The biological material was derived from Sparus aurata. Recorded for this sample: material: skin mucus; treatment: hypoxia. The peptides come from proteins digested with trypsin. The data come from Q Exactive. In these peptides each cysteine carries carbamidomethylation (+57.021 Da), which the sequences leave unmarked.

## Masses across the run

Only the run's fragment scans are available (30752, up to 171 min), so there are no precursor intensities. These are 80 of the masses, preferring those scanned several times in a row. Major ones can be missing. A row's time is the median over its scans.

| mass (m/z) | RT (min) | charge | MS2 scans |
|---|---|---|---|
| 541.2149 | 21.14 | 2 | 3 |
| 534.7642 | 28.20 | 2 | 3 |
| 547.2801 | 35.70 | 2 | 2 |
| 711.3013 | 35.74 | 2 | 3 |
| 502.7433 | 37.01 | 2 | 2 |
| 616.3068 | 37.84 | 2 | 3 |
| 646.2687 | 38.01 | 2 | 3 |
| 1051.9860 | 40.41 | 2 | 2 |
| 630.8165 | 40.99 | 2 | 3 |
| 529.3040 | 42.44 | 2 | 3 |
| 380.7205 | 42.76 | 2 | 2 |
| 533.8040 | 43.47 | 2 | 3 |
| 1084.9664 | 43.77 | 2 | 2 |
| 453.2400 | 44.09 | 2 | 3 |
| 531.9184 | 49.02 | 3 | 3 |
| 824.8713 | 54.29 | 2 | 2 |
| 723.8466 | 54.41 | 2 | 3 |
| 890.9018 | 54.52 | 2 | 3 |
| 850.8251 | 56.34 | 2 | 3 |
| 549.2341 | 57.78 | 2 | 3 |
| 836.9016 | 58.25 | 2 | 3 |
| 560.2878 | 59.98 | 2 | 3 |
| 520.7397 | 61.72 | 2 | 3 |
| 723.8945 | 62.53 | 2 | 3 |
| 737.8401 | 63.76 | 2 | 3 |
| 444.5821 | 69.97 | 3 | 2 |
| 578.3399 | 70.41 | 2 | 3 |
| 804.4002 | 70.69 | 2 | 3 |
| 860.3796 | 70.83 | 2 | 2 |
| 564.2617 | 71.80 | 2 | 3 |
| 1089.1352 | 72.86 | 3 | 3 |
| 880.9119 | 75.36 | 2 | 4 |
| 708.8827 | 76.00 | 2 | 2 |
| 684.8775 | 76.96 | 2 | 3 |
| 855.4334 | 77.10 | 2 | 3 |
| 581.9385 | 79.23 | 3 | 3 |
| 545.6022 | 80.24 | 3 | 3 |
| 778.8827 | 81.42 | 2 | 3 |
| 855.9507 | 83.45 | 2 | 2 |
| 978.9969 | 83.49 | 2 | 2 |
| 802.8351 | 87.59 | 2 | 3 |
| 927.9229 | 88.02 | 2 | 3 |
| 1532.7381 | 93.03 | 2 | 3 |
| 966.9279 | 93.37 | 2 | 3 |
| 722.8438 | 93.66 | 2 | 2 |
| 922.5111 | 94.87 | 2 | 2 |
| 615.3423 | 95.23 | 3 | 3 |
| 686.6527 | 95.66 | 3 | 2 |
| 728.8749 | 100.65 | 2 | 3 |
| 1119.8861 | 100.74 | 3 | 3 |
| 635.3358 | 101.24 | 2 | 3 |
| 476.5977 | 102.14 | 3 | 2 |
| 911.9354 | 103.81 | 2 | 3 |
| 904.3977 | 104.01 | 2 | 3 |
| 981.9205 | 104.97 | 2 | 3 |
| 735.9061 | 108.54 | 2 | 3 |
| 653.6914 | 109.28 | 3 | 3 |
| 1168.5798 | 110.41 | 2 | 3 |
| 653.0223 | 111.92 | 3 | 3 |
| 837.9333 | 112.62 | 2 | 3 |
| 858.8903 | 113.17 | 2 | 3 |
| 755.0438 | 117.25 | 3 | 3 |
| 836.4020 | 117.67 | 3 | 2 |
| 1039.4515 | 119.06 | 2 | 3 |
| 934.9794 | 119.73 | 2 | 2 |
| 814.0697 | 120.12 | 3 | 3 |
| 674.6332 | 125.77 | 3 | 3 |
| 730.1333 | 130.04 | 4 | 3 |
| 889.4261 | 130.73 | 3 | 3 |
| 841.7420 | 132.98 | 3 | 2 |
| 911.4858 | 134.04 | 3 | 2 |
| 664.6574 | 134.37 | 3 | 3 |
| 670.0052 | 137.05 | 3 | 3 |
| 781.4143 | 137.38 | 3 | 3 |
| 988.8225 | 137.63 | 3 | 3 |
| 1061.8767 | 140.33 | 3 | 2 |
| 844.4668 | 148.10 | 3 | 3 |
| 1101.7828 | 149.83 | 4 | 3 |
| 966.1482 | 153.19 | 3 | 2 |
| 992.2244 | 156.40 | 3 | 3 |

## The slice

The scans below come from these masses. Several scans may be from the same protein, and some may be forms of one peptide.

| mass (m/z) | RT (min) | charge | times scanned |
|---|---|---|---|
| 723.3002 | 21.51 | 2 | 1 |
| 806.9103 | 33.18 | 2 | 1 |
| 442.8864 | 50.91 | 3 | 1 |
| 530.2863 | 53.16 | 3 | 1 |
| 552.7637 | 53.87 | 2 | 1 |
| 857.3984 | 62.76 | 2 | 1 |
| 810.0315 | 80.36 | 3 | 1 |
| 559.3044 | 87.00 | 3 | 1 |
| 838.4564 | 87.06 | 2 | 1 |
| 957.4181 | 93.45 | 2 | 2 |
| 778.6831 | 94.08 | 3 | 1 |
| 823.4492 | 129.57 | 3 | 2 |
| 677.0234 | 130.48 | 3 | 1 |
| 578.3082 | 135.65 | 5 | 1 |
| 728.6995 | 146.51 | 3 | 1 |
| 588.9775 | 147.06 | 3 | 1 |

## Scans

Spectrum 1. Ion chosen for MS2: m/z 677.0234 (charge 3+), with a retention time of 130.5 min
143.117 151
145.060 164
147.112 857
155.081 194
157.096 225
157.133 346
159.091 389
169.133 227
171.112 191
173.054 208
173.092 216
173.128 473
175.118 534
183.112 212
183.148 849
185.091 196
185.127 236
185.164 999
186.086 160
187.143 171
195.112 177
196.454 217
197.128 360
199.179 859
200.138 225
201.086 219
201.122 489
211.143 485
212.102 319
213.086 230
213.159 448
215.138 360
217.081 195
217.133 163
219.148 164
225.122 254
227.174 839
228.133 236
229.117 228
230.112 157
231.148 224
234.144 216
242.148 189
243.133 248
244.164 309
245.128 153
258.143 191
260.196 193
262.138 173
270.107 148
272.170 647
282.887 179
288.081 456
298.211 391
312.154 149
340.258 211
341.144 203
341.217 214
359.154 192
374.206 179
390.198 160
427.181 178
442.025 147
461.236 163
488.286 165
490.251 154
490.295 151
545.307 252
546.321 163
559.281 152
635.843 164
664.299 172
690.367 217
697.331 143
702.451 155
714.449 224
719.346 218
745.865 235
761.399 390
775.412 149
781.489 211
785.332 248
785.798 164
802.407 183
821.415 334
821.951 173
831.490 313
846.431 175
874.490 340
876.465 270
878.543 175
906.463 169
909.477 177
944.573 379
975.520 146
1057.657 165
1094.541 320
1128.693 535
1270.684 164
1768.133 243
Peak annotations:
147.11,y1 +K
546.32,y5
874.49,y8 +TQV
821.95,y15++
173.05,b2 +GD
288.08,b3 +D
200.14,y2-H2O
201.12,y2-NH3
145.06,a2
Putative IDs:
* GDDVPLTEQTVTQVLQSAK | 0.90
Protein: Coatomer subunit zeta (COPZ1, A0A671X9N0)

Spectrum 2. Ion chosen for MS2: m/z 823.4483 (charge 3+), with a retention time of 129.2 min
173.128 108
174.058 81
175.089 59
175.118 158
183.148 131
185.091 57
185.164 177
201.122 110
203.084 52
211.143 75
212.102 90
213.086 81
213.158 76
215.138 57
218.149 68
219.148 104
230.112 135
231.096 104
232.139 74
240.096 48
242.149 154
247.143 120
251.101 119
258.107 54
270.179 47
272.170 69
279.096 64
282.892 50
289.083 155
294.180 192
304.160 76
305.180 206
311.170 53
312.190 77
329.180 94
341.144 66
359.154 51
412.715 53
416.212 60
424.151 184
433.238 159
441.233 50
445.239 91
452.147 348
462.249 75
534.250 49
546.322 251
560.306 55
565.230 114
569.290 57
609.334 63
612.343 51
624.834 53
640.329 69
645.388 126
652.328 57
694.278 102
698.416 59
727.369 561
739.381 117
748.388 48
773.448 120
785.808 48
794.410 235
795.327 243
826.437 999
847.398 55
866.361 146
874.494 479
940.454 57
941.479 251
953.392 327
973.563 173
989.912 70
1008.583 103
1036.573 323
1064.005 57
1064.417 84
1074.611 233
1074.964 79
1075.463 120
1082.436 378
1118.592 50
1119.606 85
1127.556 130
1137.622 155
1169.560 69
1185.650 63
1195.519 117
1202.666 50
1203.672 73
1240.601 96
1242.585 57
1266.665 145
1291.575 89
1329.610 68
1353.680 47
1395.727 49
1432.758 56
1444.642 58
Relative to scan 1, the neutral mass is about 439.27 Da heavier. Recurring here: that scan's y5 and y8. Shifted by that mass: scan 1's b2 to 612.34 (b6 here), b3 to 727.37 (b7 here).
Peak annotations:
218.15,y2 +AK
305.18,y3 +S
433.24,y4 +Q
546.32,y5 +L
645.39,y6 +V
773.45,y7 +Q
874.49,y8 +T
973.56,y9 +V
1074.61,y10 +T
1202.67,y11 +Q
1432.76,y13 +TE
612.34,b6
727.37,b7 +D
826.44,b8 +V
462.25,b9++ +P
1036.57,b10 +L
1137.62,b11 +T
1266.67,b12 +E
748.39,b14++ +QT
201.12,y2-NH3
416.21,y4-NH3
1185.65,y11-NH3
1119.61,b11-H2O
560.31,b11-H2O++
624.83,b12-H2O++
739.38,b14-H2O++
1008.58,a10
294.18,int PLT-H2O
311.17,int QTV-H2O
312.19,int PLT
329.18,int QTV
341.14,int TEQ-H2O
359.15,int TEQ
441.23,int PLTE
569.29,int PLTEQ
1203.67,y11 iso1
Putative IDs:
* VALRGDDVPLTEQTVTQVLQSAK | 0.99
Protein: Coatomer subunit zeta (COPZ1, A0A671X9N0)

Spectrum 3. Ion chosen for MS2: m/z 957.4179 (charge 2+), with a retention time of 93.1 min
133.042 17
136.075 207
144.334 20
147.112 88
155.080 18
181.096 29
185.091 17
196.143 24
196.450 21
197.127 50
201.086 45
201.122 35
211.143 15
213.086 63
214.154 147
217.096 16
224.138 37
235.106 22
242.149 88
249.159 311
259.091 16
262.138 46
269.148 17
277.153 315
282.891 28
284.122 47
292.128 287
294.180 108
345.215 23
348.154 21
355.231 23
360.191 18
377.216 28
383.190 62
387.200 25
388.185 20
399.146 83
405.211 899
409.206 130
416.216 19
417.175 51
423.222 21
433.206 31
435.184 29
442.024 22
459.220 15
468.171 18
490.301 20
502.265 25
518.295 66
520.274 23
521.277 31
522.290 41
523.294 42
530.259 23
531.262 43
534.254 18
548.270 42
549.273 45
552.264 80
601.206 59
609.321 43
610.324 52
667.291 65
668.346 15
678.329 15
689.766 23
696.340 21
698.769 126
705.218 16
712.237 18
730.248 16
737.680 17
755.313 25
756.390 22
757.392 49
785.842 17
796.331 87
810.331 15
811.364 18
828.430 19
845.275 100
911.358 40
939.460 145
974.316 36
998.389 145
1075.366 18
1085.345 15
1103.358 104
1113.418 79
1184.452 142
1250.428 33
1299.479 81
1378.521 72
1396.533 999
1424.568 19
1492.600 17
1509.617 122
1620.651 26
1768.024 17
Peak annotations:
147.11,y1 +K
294.18,y2 +F
423.22,y3 +E
552.26,y4 +E
667.29,y5 +D
796.33,y6 +E
911.36,y7 +D
998.39,y8 +S
1113.42,y9 +D
1184.45,y10 +A
1299.48,y11 +D
1396.53,y12 +P
698.77,y12++
1509.62,y13 +L
755.31,y13++
277.15,b2 +IY
405.21,b3 +Q
518.30,b4 +L
1620.65,b14
534.25,y4-H2O
1378.52,y12-H2O
689.77,y12-H2O++
1492.60,y13-NH3
810.33,y14-H2O++
387.20,b3-H2O
388.19,b3-NH3
249.16,a2
377.22,a3
490.30,a4
185.09,int PD-CO
211.14,int LP
213.09,int PD
214.15,int QL-CO
242.15,int QL
259.09,int EE
284.12,int PDA
292.13,int YQ
399.15,int PDAD
502.27,int YQLP
601.21,int PDADSD
136.08,Y immonium
Putative IDs:
* IYQLPDADSDEDEEFK | 0.99
Protein: Zgc:63587 (zgc:63587, A0A671TJX2)

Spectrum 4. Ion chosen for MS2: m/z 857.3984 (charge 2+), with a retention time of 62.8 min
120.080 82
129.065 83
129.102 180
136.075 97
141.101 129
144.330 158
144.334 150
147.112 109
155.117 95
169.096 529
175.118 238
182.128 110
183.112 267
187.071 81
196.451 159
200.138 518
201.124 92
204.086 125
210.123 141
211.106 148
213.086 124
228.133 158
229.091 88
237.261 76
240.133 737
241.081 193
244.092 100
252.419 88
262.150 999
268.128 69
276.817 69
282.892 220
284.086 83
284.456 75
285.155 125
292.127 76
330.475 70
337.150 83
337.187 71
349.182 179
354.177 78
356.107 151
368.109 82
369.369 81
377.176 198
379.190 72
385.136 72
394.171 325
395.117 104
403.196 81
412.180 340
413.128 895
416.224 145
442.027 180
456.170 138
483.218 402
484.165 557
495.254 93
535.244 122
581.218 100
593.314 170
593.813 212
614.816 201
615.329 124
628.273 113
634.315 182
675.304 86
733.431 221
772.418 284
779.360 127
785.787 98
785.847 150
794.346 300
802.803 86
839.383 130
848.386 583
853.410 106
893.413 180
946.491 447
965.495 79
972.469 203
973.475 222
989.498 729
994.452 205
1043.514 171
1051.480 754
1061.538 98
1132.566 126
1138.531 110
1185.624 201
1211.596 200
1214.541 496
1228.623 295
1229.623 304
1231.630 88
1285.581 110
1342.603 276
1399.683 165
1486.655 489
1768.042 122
Peak annotations:
175.12,y1 +R
262.15,y2 +S
377.18,y3 +D
634.32,y6 +SAV
794.35,y7 +C
893.41,y8 +V
994.45,y9 +T
1051.48,y10 +G
1214.54,y11 +Y
1285.58,y12 +A
1342.60,y13 +G
1486.66,y15 +GS
228.13,b2 +QV
285.16,b3 +G
210.12,b2-H2O
211.11,b2-NH3
268.13,b3-NH3
354.18,b4-H2O
412.18,b5-NH3
483.22,b6-NH3
200.14,a2
848.39,p-H2O++
292.13,int GAY
136.08,Y immonium
Putative IDs:
* QVGSGAYGTVCSAVDSR | 0.99
Protein: mitogen-activated protein kinase (MAPK12, A0A671TJZ0)

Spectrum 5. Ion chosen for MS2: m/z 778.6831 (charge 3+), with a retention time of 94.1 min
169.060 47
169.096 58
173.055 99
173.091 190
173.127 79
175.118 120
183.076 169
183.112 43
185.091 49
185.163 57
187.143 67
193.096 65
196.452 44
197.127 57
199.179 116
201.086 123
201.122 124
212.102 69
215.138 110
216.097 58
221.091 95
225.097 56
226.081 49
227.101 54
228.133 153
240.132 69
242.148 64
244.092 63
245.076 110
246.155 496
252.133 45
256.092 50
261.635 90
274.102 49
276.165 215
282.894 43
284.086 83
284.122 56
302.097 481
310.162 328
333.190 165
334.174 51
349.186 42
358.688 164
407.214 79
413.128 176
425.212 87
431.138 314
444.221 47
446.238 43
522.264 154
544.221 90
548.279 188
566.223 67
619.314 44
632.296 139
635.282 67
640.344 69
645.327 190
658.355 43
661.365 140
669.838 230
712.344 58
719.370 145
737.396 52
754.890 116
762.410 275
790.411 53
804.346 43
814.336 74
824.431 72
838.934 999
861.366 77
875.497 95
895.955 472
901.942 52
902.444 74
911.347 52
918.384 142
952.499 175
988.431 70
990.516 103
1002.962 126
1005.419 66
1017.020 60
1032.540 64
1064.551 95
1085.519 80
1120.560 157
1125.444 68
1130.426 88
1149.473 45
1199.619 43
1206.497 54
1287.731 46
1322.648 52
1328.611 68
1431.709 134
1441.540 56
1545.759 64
Peak annotations:
333.19,y2 +WK
548.28,y4 +SQ
661.37,y5 +L
762.41,y6 +T
875.50,y7 +L
990.52,y8 +D
1002.96,y17++
201.09,b2 +EA
444.22,y3-NH3
183.08,b2-H2O
911.35,b8-H2O
1125.44,b10-H2O
1441.54,b13-H2O
173.09,a2
Putative IDs:
* EAEPYDHSVDNSDLTLSQWK | 0.90
Protein: mitogen-activated protein kinase (MAPK12, A0A671TJZ0)

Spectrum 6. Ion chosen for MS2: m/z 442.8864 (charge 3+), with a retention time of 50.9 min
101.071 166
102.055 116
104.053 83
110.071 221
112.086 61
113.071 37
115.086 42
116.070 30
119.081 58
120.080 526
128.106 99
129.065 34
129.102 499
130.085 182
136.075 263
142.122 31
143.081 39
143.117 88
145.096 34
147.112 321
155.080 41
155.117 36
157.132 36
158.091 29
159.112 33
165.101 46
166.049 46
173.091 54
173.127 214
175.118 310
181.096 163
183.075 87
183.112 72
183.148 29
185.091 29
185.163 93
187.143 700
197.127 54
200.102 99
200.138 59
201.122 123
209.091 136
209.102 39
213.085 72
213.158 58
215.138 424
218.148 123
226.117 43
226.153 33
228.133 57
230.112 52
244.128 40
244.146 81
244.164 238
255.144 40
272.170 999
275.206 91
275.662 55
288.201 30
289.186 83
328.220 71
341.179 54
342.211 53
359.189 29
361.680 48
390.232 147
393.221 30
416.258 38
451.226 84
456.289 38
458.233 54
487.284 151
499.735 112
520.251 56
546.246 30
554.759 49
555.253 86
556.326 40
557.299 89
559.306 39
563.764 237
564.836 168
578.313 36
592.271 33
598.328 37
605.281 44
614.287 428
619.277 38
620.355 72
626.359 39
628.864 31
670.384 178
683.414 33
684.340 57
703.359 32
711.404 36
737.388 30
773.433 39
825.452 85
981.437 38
Peak annotations:
175.12,y1 +R
451.23,y3 +FE
226.12,y3++
361.68,y5++ +RD
499.74,y7++ +FE
563.76,y8++ +Q
614.29,y9++ +T
201.12,b2 +VT
158.09,y1-NH3
981.44,y7-NH3
554.76,y8-H2O++
555.25,y8-NH3++
183.11,b2-H2O
458.23,b4-H2O
173.13,a2
101.07,Q immonium
102.06,E immonium
112.09,R-NH3 immonium
120.08,F immonium
Putative IDs:
* VTQFERDFER | 0.99
Protein: Sorting nexin-1 (SNX1, A0A671VPE9)

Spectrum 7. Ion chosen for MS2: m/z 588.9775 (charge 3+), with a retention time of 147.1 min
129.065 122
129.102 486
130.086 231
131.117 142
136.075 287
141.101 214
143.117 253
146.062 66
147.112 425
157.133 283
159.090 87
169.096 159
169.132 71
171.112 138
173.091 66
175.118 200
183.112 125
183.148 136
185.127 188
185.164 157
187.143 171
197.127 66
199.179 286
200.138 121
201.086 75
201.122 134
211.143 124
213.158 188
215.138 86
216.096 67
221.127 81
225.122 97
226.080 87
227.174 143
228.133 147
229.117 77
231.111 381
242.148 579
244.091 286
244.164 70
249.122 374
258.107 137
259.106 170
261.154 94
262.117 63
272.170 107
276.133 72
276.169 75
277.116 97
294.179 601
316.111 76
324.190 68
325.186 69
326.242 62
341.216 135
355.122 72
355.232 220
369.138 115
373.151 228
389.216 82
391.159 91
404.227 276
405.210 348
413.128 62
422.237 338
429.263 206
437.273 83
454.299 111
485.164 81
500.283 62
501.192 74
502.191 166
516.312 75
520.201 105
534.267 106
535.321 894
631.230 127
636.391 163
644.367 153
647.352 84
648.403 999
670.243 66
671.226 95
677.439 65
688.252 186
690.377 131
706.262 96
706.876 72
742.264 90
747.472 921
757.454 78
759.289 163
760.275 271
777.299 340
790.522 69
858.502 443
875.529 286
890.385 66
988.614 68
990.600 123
Peak annotations:
147.11,y1 +K
294.18,y2 +F
422.24,y3 +Q
535.32,y4 +L
648.40,y5 +L
747.47,y6 +V
875.53,y7 +Q
988.61,y8 +L
277.12,b2 +EF
391.16,b3 +N
520.20,b4 +E
706.26,b6 +EG
777.30,b7 +A
890.39,b8 +L
129.10,y1-H2O
130.09,y1-NH3
276.17,y2-H2O
404.23,y3-H2O
405.21,y3-NH3
858.50,y7-NH3
259.11,b2-H2O
373.15,b3-H2O
502.19,b4-H2O
631.23,b5-H2O
688.25,b6-H2O
759.29,b7-H2O
760.28,b7-NH3
249.12,a2
129.07,int GA
157.13,int AL-CO
185.13,int AL
185.16,int VL-CO
199.18,int LL-CO
200.14,int QV-CO
213.16,int VL
216.10,int NE-CO
226.08,int NE-H2O
227.17,int LL
228.13,int QV
242.15,int LQ
244.09,int NE
258.11,int EGA
262.12,int FN
276.13,int QF
316.11,int EEG
326.24,int VLL
341.22,int LQV
355.23,int LLQ
389.22,int LQF
454.30,int LQVL
Putative IDs:
* EFNEEGALQVLLQFK | 0.99
Protein: a variant or close relative of Synaptotagmin binding, cytoplasmic RNA interacting protein (SYNCRIP, A0A671U0E9)

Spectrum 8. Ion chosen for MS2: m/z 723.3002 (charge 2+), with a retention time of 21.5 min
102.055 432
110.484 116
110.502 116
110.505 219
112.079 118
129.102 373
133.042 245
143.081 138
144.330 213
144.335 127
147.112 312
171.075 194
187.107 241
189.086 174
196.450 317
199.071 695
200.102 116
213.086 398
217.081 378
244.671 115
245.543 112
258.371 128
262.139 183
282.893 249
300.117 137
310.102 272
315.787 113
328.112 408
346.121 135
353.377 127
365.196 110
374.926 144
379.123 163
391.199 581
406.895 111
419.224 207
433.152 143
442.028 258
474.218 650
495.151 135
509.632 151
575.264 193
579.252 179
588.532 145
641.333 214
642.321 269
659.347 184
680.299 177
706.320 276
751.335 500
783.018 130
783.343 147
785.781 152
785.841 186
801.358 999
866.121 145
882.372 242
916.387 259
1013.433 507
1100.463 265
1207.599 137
Peak annotations:
147.11,y1 +K
262.14,y2 +D
474.22,y4 +PD
575.26,y5 +T
801.36,y7 +PE
916.39,y8 +D
1013.43,y9 +P
1100.46,y10 +S
217.08,b2 +ES
346.12,b3 +E
433.15,b4 +S
129.10,y1-H2O
783.34,y7-H2O
199.07,b2-H2O
328.11,b3-H2O
102.06,a1
189.09,a2
300.12,int SPD
Putative IDs:
* ESESPDPETPDDK | 0.99
Protein: SAP domain containing ribonucleoprotein (sarnp, A0A671UZE3)

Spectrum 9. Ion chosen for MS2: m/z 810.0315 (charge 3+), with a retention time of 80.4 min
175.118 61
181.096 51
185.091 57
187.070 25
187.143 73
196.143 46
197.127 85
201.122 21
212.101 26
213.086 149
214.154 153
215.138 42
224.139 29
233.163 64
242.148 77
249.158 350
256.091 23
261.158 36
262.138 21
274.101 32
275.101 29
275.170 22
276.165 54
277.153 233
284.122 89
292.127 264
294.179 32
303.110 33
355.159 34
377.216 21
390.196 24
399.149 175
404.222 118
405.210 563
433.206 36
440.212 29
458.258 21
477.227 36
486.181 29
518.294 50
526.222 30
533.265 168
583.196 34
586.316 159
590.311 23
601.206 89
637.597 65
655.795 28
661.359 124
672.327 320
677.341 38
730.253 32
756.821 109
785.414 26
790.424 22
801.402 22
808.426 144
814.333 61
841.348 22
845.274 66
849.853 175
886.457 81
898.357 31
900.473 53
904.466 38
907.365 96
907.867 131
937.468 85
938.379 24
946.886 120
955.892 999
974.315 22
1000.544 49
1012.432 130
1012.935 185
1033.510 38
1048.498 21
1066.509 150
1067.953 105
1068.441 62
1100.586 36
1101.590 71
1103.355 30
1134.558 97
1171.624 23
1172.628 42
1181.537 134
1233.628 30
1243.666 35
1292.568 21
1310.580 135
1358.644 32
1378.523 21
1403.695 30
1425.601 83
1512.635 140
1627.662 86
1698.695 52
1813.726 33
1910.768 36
Compared with scan 3, this peptide measures about 514.25 Da heavier. The peaks in common include scan 3's b2, b3 and b4. Shifted by that mass: scan 3's y1 to 661.36 (y5 here), y2 to 808.43 (y6 here), y3 to 937.47 (y7 here), y4 to 1066.51 (y8 here), y5 to 1181.54 (y9 here).
Peak annotations:
175.12,y1 +R
276.17,y2 +T
404.22,y3 +Q
533.27,y4 +E
661.36,y5 +K
808.43,y6 +F
937.47,y7 +E
1066.51,y8 +E
1181.54,y9 +D
1310.58,y10 +E
655.80,y10++
1425.60,y11 +D
1512.64,y12 +S
756.82,y12++
1627.66,y13 +D
814.33,y13++
1698.70,y14 +A
849.85,y14++
1813.73,y15 +D
907.37,y15++
1910.77,y16 +P
955.89,y16++
1012.43,y17++ +L
277.15,b2 +IY
405.21,b3 +Q
518.29,b4 +L
801.40,b7 +PDA
1012.94,b17++
1048.50,y8-H2O
1292.57,y10-H2O
898.36,y15-H2O++
946.89,y16-H2O++
1067.95,b18-H2O++
1068.44,b18-NH3++
249.16,a2
377.22,a3
185.09,int PD-CO
187.07,int DA
213.09,int PD
214.15,int QL-CO
242.15,int QL
256.09,int ADS-H2O
274.10,int ADS
284.12,int PDA
292.13,int YQ
399.15,int PDAD
486.18,int PDADS
601.21,int PDADSD
907.87,y15++ iso1
Putative IDs:
* IYQLPDADSDEDEEFKEQTR | 0.99
Protein: Zgc:63587 (zgc:63587, A0A671TJX2)

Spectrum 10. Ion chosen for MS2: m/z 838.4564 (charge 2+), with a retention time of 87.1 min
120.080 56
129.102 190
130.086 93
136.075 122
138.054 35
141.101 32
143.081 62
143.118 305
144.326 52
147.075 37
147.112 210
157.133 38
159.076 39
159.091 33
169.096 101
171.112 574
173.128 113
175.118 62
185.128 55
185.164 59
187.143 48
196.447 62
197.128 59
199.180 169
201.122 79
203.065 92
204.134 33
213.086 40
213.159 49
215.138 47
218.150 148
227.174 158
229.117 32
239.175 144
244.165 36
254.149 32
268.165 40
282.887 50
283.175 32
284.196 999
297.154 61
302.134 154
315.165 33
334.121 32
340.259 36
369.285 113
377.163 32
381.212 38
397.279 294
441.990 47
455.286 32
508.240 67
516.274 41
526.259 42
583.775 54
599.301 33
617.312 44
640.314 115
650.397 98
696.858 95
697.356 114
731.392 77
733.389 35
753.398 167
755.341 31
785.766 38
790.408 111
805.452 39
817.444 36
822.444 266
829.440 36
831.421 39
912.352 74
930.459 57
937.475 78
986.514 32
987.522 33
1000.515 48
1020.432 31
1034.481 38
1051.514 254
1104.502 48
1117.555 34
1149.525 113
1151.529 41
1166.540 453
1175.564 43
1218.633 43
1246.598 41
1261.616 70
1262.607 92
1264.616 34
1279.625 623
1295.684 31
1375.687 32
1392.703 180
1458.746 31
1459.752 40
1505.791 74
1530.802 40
Peak annotations:
147.11,y1 +K
218.15,y2 +A
381.21,y3 +Y
650.40,y5 +RL
822.44,y7 +GD
937.48,y8 +D
1051.51,y9 +N
526.26,y9++
1166.54,y10 +D
583.78,y10++
1279.63,y11 +L
640.31,y11++
1392.70,y12 +I
696.86,y12++
1505.79,y13 +L
753.40,y13++
171.11,b2 +AV
284.20,b3 +L
397.28,b4 +I
1295.68,b12
1458.75,b13 +Y
129.10,y1-H2O
130.09,y1-NH3
201.12,y2-NH3
1034.48,y9-NH3
1261.62,y11-H2O
1262.61,y11-NH3
1375.69,y12-NH3
143.12,a2
369.29,a4
829.44,p-H2O++
185.16,int VL-CO
199.18,int LI-CO
213.16,int VL
227.17,int LI
229.12,int LD
340.26,int LIL
455.29,int LILD
136.08,Y immonium
697.36,y12++ iso1
1459.75,b13 iso1
Putative IDs:
* AVLILDNDGDRLYAK | 0.99
Protein: Coatomer subunit zeta (COPZ1, A0A671X9N0)

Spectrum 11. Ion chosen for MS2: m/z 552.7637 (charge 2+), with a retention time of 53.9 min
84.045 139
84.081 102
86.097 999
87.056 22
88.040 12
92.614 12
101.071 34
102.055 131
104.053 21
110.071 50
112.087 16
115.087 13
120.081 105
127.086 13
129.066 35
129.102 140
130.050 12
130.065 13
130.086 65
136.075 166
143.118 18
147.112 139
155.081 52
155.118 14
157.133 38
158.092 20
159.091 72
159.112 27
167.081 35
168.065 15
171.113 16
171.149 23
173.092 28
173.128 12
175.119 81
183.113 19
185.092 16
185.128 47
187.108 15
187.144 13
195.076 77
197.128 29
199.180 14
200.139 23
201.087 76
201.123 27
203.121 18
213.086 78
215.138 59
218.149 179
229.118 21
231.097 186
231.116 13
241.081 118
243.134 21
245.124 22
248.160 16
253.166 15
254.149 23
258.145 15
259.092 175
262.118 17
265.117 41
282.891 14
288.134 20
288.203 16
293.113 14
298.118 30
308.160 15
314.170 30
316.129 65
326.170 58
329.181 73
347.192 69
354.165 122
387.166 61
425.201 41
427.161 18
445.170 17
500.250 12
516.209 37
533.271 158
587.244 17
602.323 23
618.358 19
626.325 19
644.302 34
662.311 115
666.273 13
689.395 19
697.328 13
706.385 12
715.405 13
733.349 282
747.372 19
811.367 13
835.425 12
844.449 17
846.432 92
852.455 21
Peak annotations:
147.11,y1 +K
218.15,y2 +A
347.19,y3 +E
533.27,y4 +W
662.31,y5 +E
733.35,y6 +A
846.43,y7 +I
259.09,b2 +EE
129.10,y1-H2O
130.09,y1-NH3
200.14,y2-H2O
201.12,y2-NH3
329.18,y3-H2O
644.30,y5-H2O
241.08,b2-H2O
354.17,b3-H2O
425.20,b4-H2O
102.06,a1
231.10,a2
157.13,int IA-CO
173.09,int AE-CO
185.13,int IA
201.09,int AE
215.14,int EI-CO
243.13,int EI
288.13,int EW-CO
298.12,int EW-H2O
314.17,int EIA
316.13,int EW
387.17,int AEW
427.16,int EWE-H2O
445.17,int EWE
500.25,int IAEW
516.21,int AEWE
84.05,E-H2O immonium
84.08,K-NH3 immonium
86.10,L/I immonium
159.09,W immonium
Putative IDs:
* EEIAEWEAK | 0.99
Protein: Sorting nexin-1 (SNX1, A0A671VPE9)

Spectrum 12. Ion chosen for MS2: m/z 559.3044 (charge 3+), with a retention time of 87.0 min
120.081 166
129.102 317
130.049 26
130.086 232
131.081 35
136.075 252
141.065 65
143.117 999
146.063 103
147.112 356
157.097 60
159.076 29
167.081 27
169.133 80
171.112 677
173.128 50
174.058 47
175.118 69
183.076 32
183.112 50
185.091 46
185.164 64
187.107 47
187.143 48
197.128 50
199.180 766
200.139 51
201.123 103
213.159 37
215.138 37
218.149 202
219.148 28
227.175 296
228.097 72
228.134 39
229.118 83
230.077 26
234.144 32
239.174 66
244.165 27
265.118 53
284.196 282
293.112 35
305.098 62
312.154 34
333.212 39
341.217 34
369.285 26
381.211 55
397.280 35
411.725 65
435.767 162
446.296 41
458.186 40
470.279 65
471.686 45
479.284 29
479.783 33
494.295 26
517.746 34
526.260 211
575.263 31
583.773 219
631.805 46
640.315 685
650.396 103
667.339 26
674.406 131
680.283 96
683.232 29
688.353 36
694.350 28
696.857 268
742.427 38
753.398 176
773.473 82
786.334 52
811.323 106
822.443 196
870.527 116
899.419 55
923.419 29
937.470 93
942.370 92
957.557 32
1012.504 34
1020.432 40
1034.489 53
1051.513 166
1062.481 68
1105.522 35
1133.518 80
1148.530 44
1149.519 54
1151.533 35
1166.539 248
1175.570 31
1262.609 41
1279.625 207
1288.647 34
Same neutral mass as scan 10, at another charge and at about the same time. Recurring here: scan 10's y9, y9++, y10, y10++, y11, y11++, y12++ and y13++.
Peak annotations:
147.11,y1 +K
218.15,y2 +A
381.21,y3 +Y
494.30,y4 +L
650.40,y5 +R
822.44,y7 +GD
411.73,y7++
937.47,y8 +D
1051.51,y9 +N
526.26,y9++
1166.54,y10 +D
583.77,y10++
1279.63,y11 +L
640.32,y11++
696.86,y12++ +I
753.40,y13++ +L
171.11,b2 +AV
284.20,b3 +L
397.28,b4 +I
129.10,y1-H2O
130.09,y1-NH3
200.14,y2-H2O
201.12,y2-NH3
1034.49,y9-NH3
517.75,y9-NH3++
1148.53,y10-H2O
1149.52,y10-NH3
575.26,y10-NH3++
631.81,y11-NH3++
143.12,a2
369.29,a4
185.16,int VL-CO
199.18,int LI-CO
213.16,int VL
227.18,int LI
229.12,int LD
230.08,int DN
458.19,int LDND
136.08,Y immonium
Putative IDs:
* AVLILDNDGDRLYAK | 0.99
Protein: Coatomer subunit zeta (COPZ1, A0A671X9N0)
Likely also present: GTSPVDILSVK/2 at m/z 558.32, with b2 159.08, y3 333.21, y4 446.30, y6 674.41, y7 773.47, y8 870.53, y9 957.56

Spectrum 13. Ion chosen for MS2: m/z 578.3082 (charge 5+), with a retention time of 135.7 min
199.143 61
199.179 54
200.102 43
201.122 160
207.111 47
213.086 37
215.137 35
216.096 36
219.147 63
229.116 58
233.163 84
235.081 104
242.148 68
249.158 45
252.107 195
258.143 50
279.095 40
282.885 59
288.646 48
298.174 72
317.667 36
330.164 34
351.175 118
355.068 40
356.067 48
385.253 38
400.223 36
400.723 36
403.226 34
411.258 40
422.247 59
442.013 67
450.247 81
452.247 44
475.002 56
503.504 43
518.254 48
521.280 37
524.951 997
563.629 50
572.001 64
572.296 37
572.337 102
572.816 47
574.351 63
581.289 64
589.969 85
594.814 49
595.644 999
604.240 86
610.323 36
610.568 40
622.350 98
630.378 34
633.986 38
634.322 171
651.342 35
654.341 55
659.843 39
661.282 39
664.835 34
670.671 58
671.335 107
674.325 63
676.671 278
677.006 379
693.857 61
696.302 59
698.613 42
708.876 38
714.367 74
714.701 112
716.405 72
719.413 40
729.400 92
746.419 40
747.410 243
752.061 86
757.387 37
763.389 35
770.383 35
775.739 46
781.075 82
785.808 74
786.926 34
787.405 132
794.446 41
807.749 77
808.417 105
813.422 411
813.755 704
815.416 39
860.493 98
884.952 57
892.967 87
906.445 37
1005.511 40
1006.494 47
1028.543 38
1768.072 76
Peak annotations:
385.25,y3 +LPR
400.22,y6++ +REE
521.28,y8++ +LE
594.81,y9++ +F
786.93,y12++ +VRE
524.95,y12+++
892.97,y14++ +PD
595.64,y14+++
633.99,y15+++ +D
676.67,y16+++ +Q
714.37,y17+++ +I
752.06,y18+++ +L
781.08,y19+++ +S
813.42,y20+++ +P
199.14,b2 +VV
450.25,b4 +NH
634.32,b6 +PS
317.67,b6++
747.41,b7 +L
860.49,b8 +I
729.40,b7-H2O
422.25,a4
719.41,a7
201.12,int SL
213.09,int DP
242.15,int IQ
252.11,int NH
298.17,int PSL
351.18,int VNH
411.26,int PSLI
654.34,int PSLIQD
400.72,y6++ iso1
677.01,y16+++ iso1
714.70,y17+++ iso1
813.76,y20+++ iso1
Putative IDs:
* VVNHPSLIQDPDVREFLEREELPR | 0.99
Protein: Sorting nexin-1 (SNX1, A0A671VPE9)

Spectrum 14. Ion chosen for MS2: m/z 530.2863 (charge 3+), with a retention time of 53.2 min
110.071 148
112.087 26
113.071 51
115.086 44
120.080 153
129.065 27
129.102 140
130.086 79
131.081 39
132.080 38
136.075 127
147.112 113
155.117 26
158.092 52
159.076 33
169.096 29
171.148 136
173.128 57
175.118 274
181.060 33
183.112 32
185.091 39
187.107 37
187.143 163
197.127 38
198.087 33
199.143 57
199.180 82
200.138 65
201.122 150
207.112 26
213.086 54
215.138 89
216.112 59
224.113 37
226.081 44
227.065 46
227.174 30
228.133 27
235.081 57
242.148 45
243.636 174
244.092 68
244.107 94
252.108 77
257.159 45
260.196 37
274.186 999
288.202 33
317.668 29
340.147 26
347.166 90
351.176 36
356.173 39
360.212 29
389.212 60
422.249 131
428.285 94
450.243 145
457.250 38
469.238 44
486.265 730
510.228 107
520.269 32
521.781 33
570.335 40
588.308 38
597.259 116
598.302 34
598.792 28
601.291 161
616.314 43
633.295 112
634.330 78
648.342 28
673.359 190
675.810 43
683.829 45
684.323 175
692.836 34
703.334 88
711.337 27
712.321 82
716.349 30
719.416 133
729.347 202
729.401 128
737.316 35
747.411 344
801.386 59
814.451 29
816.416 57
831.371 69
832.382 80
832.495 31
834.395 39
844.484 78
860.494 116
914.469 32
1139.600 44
Compared with scan 13, this peptide measures about 1298.67 Da lighter. The peaks in common include scan 13's b2, b4, b6, b6++, b7 and b8. Shifted by that mass, divided by the ion's charge: that scan's y14++ to 243.64 (y4++ here).
Peak annotations:
175.12,y1 +R
274.19,y2 +V
389.21,y3 +D
486.27,y4 +P
243.64,y4++
601.29,y5 +D
729.35,y6 +Q
521.78,y9++ +SLI
1139.60,y10 +P
199.14,b2 +VV
450.24,b4 +NH
634.33,b6 +PS
317.67,b6++
747.41,b7 +L
860.49,b8 +I
158.09,y1-NH3
257.16,y2-NH3
469.24,y4-NH3
711.34,y6-H2O
712.32,y6-NH3
356.17,y6-H2O++
616.31,b6-H2O
729.40,b7-H2O
171.15,a2
422.25,a4
719.42,a7
832.50,a8
173.13,int SL-CO
183.11,int SL-H2O
185.09,int PS
199.18,int LI-CO
201.12,int SL
213.09,int DP
224.11,int NH-CO
227.17,int LI
242.15,int IQ
244.09,int QD
252.11,int NH
351.18,int VNH
110.07,H immonium
112.09,R-NH3 immonium
Putative IDs:
* VVNHPSLIQDPDVR | 0.99
Protein: Sorting nexin-1 (SNX1, A0A671VPE9)

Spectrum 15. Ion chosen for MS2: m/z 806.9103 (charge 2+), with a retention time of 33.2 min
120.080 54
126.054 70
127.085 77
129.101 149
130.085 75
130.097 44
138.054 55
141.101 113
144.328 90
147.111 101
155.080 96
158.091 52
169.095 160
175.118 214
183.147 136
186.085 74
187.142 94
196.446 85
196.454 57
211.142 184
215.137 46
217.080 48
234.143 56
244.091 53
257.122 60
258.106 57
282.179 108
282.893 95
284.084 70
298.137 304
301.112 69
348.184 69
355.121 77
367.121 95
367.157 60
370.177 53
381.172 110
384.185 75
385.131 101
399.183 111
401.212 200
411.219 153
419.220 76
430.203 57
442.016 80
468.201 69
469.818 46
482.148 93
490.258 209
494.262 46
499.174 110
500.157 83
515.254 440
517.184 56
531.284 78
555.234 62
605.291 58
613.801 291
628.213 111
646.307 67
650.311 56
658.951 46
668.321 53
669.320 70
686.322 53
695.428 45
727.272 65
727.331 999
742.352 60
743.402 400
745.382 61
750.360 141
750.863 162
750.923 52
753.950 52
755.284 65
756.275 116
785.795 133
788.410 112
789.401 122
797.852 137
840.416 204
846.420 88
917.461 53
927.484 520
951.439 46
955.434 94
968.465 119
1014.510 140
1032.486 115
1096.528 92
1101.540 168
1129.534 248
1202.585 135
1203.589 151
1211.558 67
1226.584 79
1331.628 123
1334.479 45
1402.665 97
Peak annotations:
147.11,y1 +K
234.14,y2 +S
348.18,y3 +N
419.22,y4 +A
490.26,y5 +A
743.40,y8 +PGV
927.48,y10 +PS
1014.51,y11 +S
1101.54,y12 +S
1202.59,y13 +T
1331.63,y14 +E
1402.67,y15 +A
750.36,y16++ +P
211.14,b2 +LP
282.18,b3 +A
411.22,b4 +E
686.32,b7 +TSS
129.10,y1-H2O
130.09,y1-NH3
401.21,y4-H2O
668.32,b7-H2O
183.15,a2
257.12,int AAN
298.14,int PAE
399.18,int PAET
750.86,y16++ iso1
1203.59,y13 iso1
Putative IDs:
* LPAETSSPSPGVAANSK | 0.99
Protein: SAP domain containing ribonucleoprotein (sarnp, A0A671UZE3)

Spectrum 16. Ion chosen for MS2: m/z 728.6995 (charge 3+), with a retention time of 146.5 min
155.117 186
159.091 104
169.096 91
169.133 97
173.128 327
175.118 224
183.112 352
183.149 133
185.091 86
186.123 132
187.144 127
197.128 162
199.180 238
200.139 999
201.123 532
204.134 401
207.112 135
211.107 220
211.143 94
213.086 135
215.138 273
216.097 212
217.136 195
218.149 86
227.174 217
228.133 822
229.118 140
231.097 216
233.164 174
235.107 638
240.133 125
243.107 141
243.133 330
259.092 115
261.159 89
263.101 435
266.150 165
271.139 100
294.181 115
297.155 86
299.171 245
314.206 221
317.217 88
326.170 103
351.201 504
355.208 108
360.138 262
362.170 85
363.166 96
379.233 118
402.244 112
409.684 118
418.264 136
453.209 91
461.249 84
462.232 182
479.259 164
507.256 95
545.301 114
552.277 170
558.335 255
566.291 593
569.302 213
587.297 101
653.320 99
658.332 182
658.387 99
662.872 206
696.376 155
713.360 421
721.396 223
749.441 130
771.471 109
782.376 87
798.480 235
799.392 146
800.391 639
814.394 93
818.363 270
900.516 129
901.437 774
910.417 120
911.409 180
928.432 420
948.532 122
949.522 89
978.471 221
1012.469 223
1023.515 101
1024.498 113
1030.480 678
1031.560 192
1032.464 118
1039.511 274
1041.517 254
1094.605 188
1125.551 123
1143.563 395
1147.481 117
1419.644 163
Peak annotations:
204.13,y2 +GK
351.20,y3 +F
479.26,y4 +Q
240.13,y4++
566.29,y5 +S
713.36,y6 +F
800.39,y7 +S
901.44,y8 +T
1030.48,y9 +E
1143.56,y10 +L
228.13,b2 +NL
299.17,b3 +A
569.30,b6 +NGV
799.39,b8 +TE
928.43,b9 +E
1041.52,b10 +I
186.12,y2-H2O
461.25,y4-H2O
462.23,y4-NH3
1012.47,y9-H2O
1125.55,y10-H2O
211.11,b2-NH3
453.21,b5-NH3
552.28,b6-NH3
653.32,b7-NH3
910.42,b9-H2O
911.41,b9-NH3
1023.52,b10-H2O
1024.50,b10-NH3
200.14,a2
199.18,int IL-CO
207.11,int SF-CO
213.09,int TE-H2O
215.14,int EI-CO
216.10,int SQ
227.17,int IL
231.10,int TE
235.11,int SF
243.11,int ANG
243.13,int EI
259.09,int EE
271.14,int NGV
360.14,int TEE
363.17,int FSQ
Putative IDs:
* NLANGVTEEILETSFSQFGK | 0.99
Protein: Synaptotagmin binding, cytoplasmic RNA interacting protein (SYNCRIP, A0A671U0E9)
Likely also present: TVLIMELINNVAK/2 at m/z 729.42, with b2 201.12, y2 218.15, b3 314.21, y3 317.22, y5 545.30, y6 658.39, y7 771.47, y8 900.52

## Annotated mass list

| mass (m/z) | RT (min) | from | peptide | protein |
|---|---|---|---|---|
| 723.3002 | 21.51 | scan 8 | ESESPDPETPDDK | sarnp |
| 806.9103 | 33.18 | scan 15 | LPAETSSPSPGVAANSK | sarnp |
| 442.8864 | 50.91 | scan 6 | VTQFERDFER | SNX1 |
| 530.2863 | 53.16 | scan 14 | VVNHPSLIQDPDVR | SNX1 |
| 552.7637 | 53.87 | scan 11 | EEIAEWEAK | SNX1 |
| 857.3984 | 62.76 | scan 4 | QVGSGAYGTVCSAVDSR | MAPK12 |
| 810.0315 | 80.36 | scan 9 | IYQLPDADSDEDEEFKEQTR | Zgc:63587 (A0A671TJX2) |
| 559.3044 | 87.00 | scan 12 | AVLILDNDGDRLYAK | COPZ1 |
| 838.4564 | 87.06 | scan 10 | AVLILDNDGDRLYAK | COPZ1 |
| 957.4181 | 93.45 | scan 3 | IYQLPDADSDEDEEFK | Zgc:63587 (A0A671TJX2) |
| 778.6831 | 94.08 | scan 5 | EAEPYDHSVDNSDLTLSQWK | MAPK12 |
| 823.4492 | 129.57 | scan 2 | VALRGDDVPLTEQTVTQVLQSAK | COPZ1 |
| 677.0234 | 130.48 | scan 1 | GDDVPLTEQTVTQVLQSAK | COPZ1 |
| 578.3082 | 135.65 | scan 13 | VVNHPSLIQDPDVREFLEREELPR | SNX1 |
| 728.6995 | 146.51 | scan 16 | NLANGVTEEILETSFSQFGK | SYNCRIP |
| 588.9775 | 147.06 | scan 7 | EFNEEGALQVLLQFK | a variant or close relative of SYNCRIP |

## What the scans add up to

- Scans 1, 2, 10 and 12: 3 peptides of Coatomer subunit zeta (COPZ1, A0A671X9N0). These scans cover residues 39-53 and 170-192 of its 201 residues.
- Scans 3 and 9: 2 peptides of Zgc:63587 (zgc:63587, A0A671TJX2). These scans cover residues 209-228 of its 348 residues.
- Scans 4 and 5: 2 peptides of mitogen-activated protein kinase (MAPK12, A0A671TJZ0). These scans cover residues 30-46 and 316-335 of its 366 residues.
- Scans 6, 11, 13 and 14: 4 peptides of Sorting nexin-1 (SNX1, A0A671VPE9). These scans cover residues 538-561 and 740-758 of its 811 residues.
- Scans 7 and 16: 2 peptides of Synaptotagmin binding, cytoplasmic RNA interacting protein (SYNCRIP, A0A671U0E9) or of its close relatives.
- Scans 8 and 15: 2 peptides of SAP domain containing ribonucleoprotein (sarnp, A0A671UZE3). These scans cover residues 75-87 and 128-144 of its 214 residues.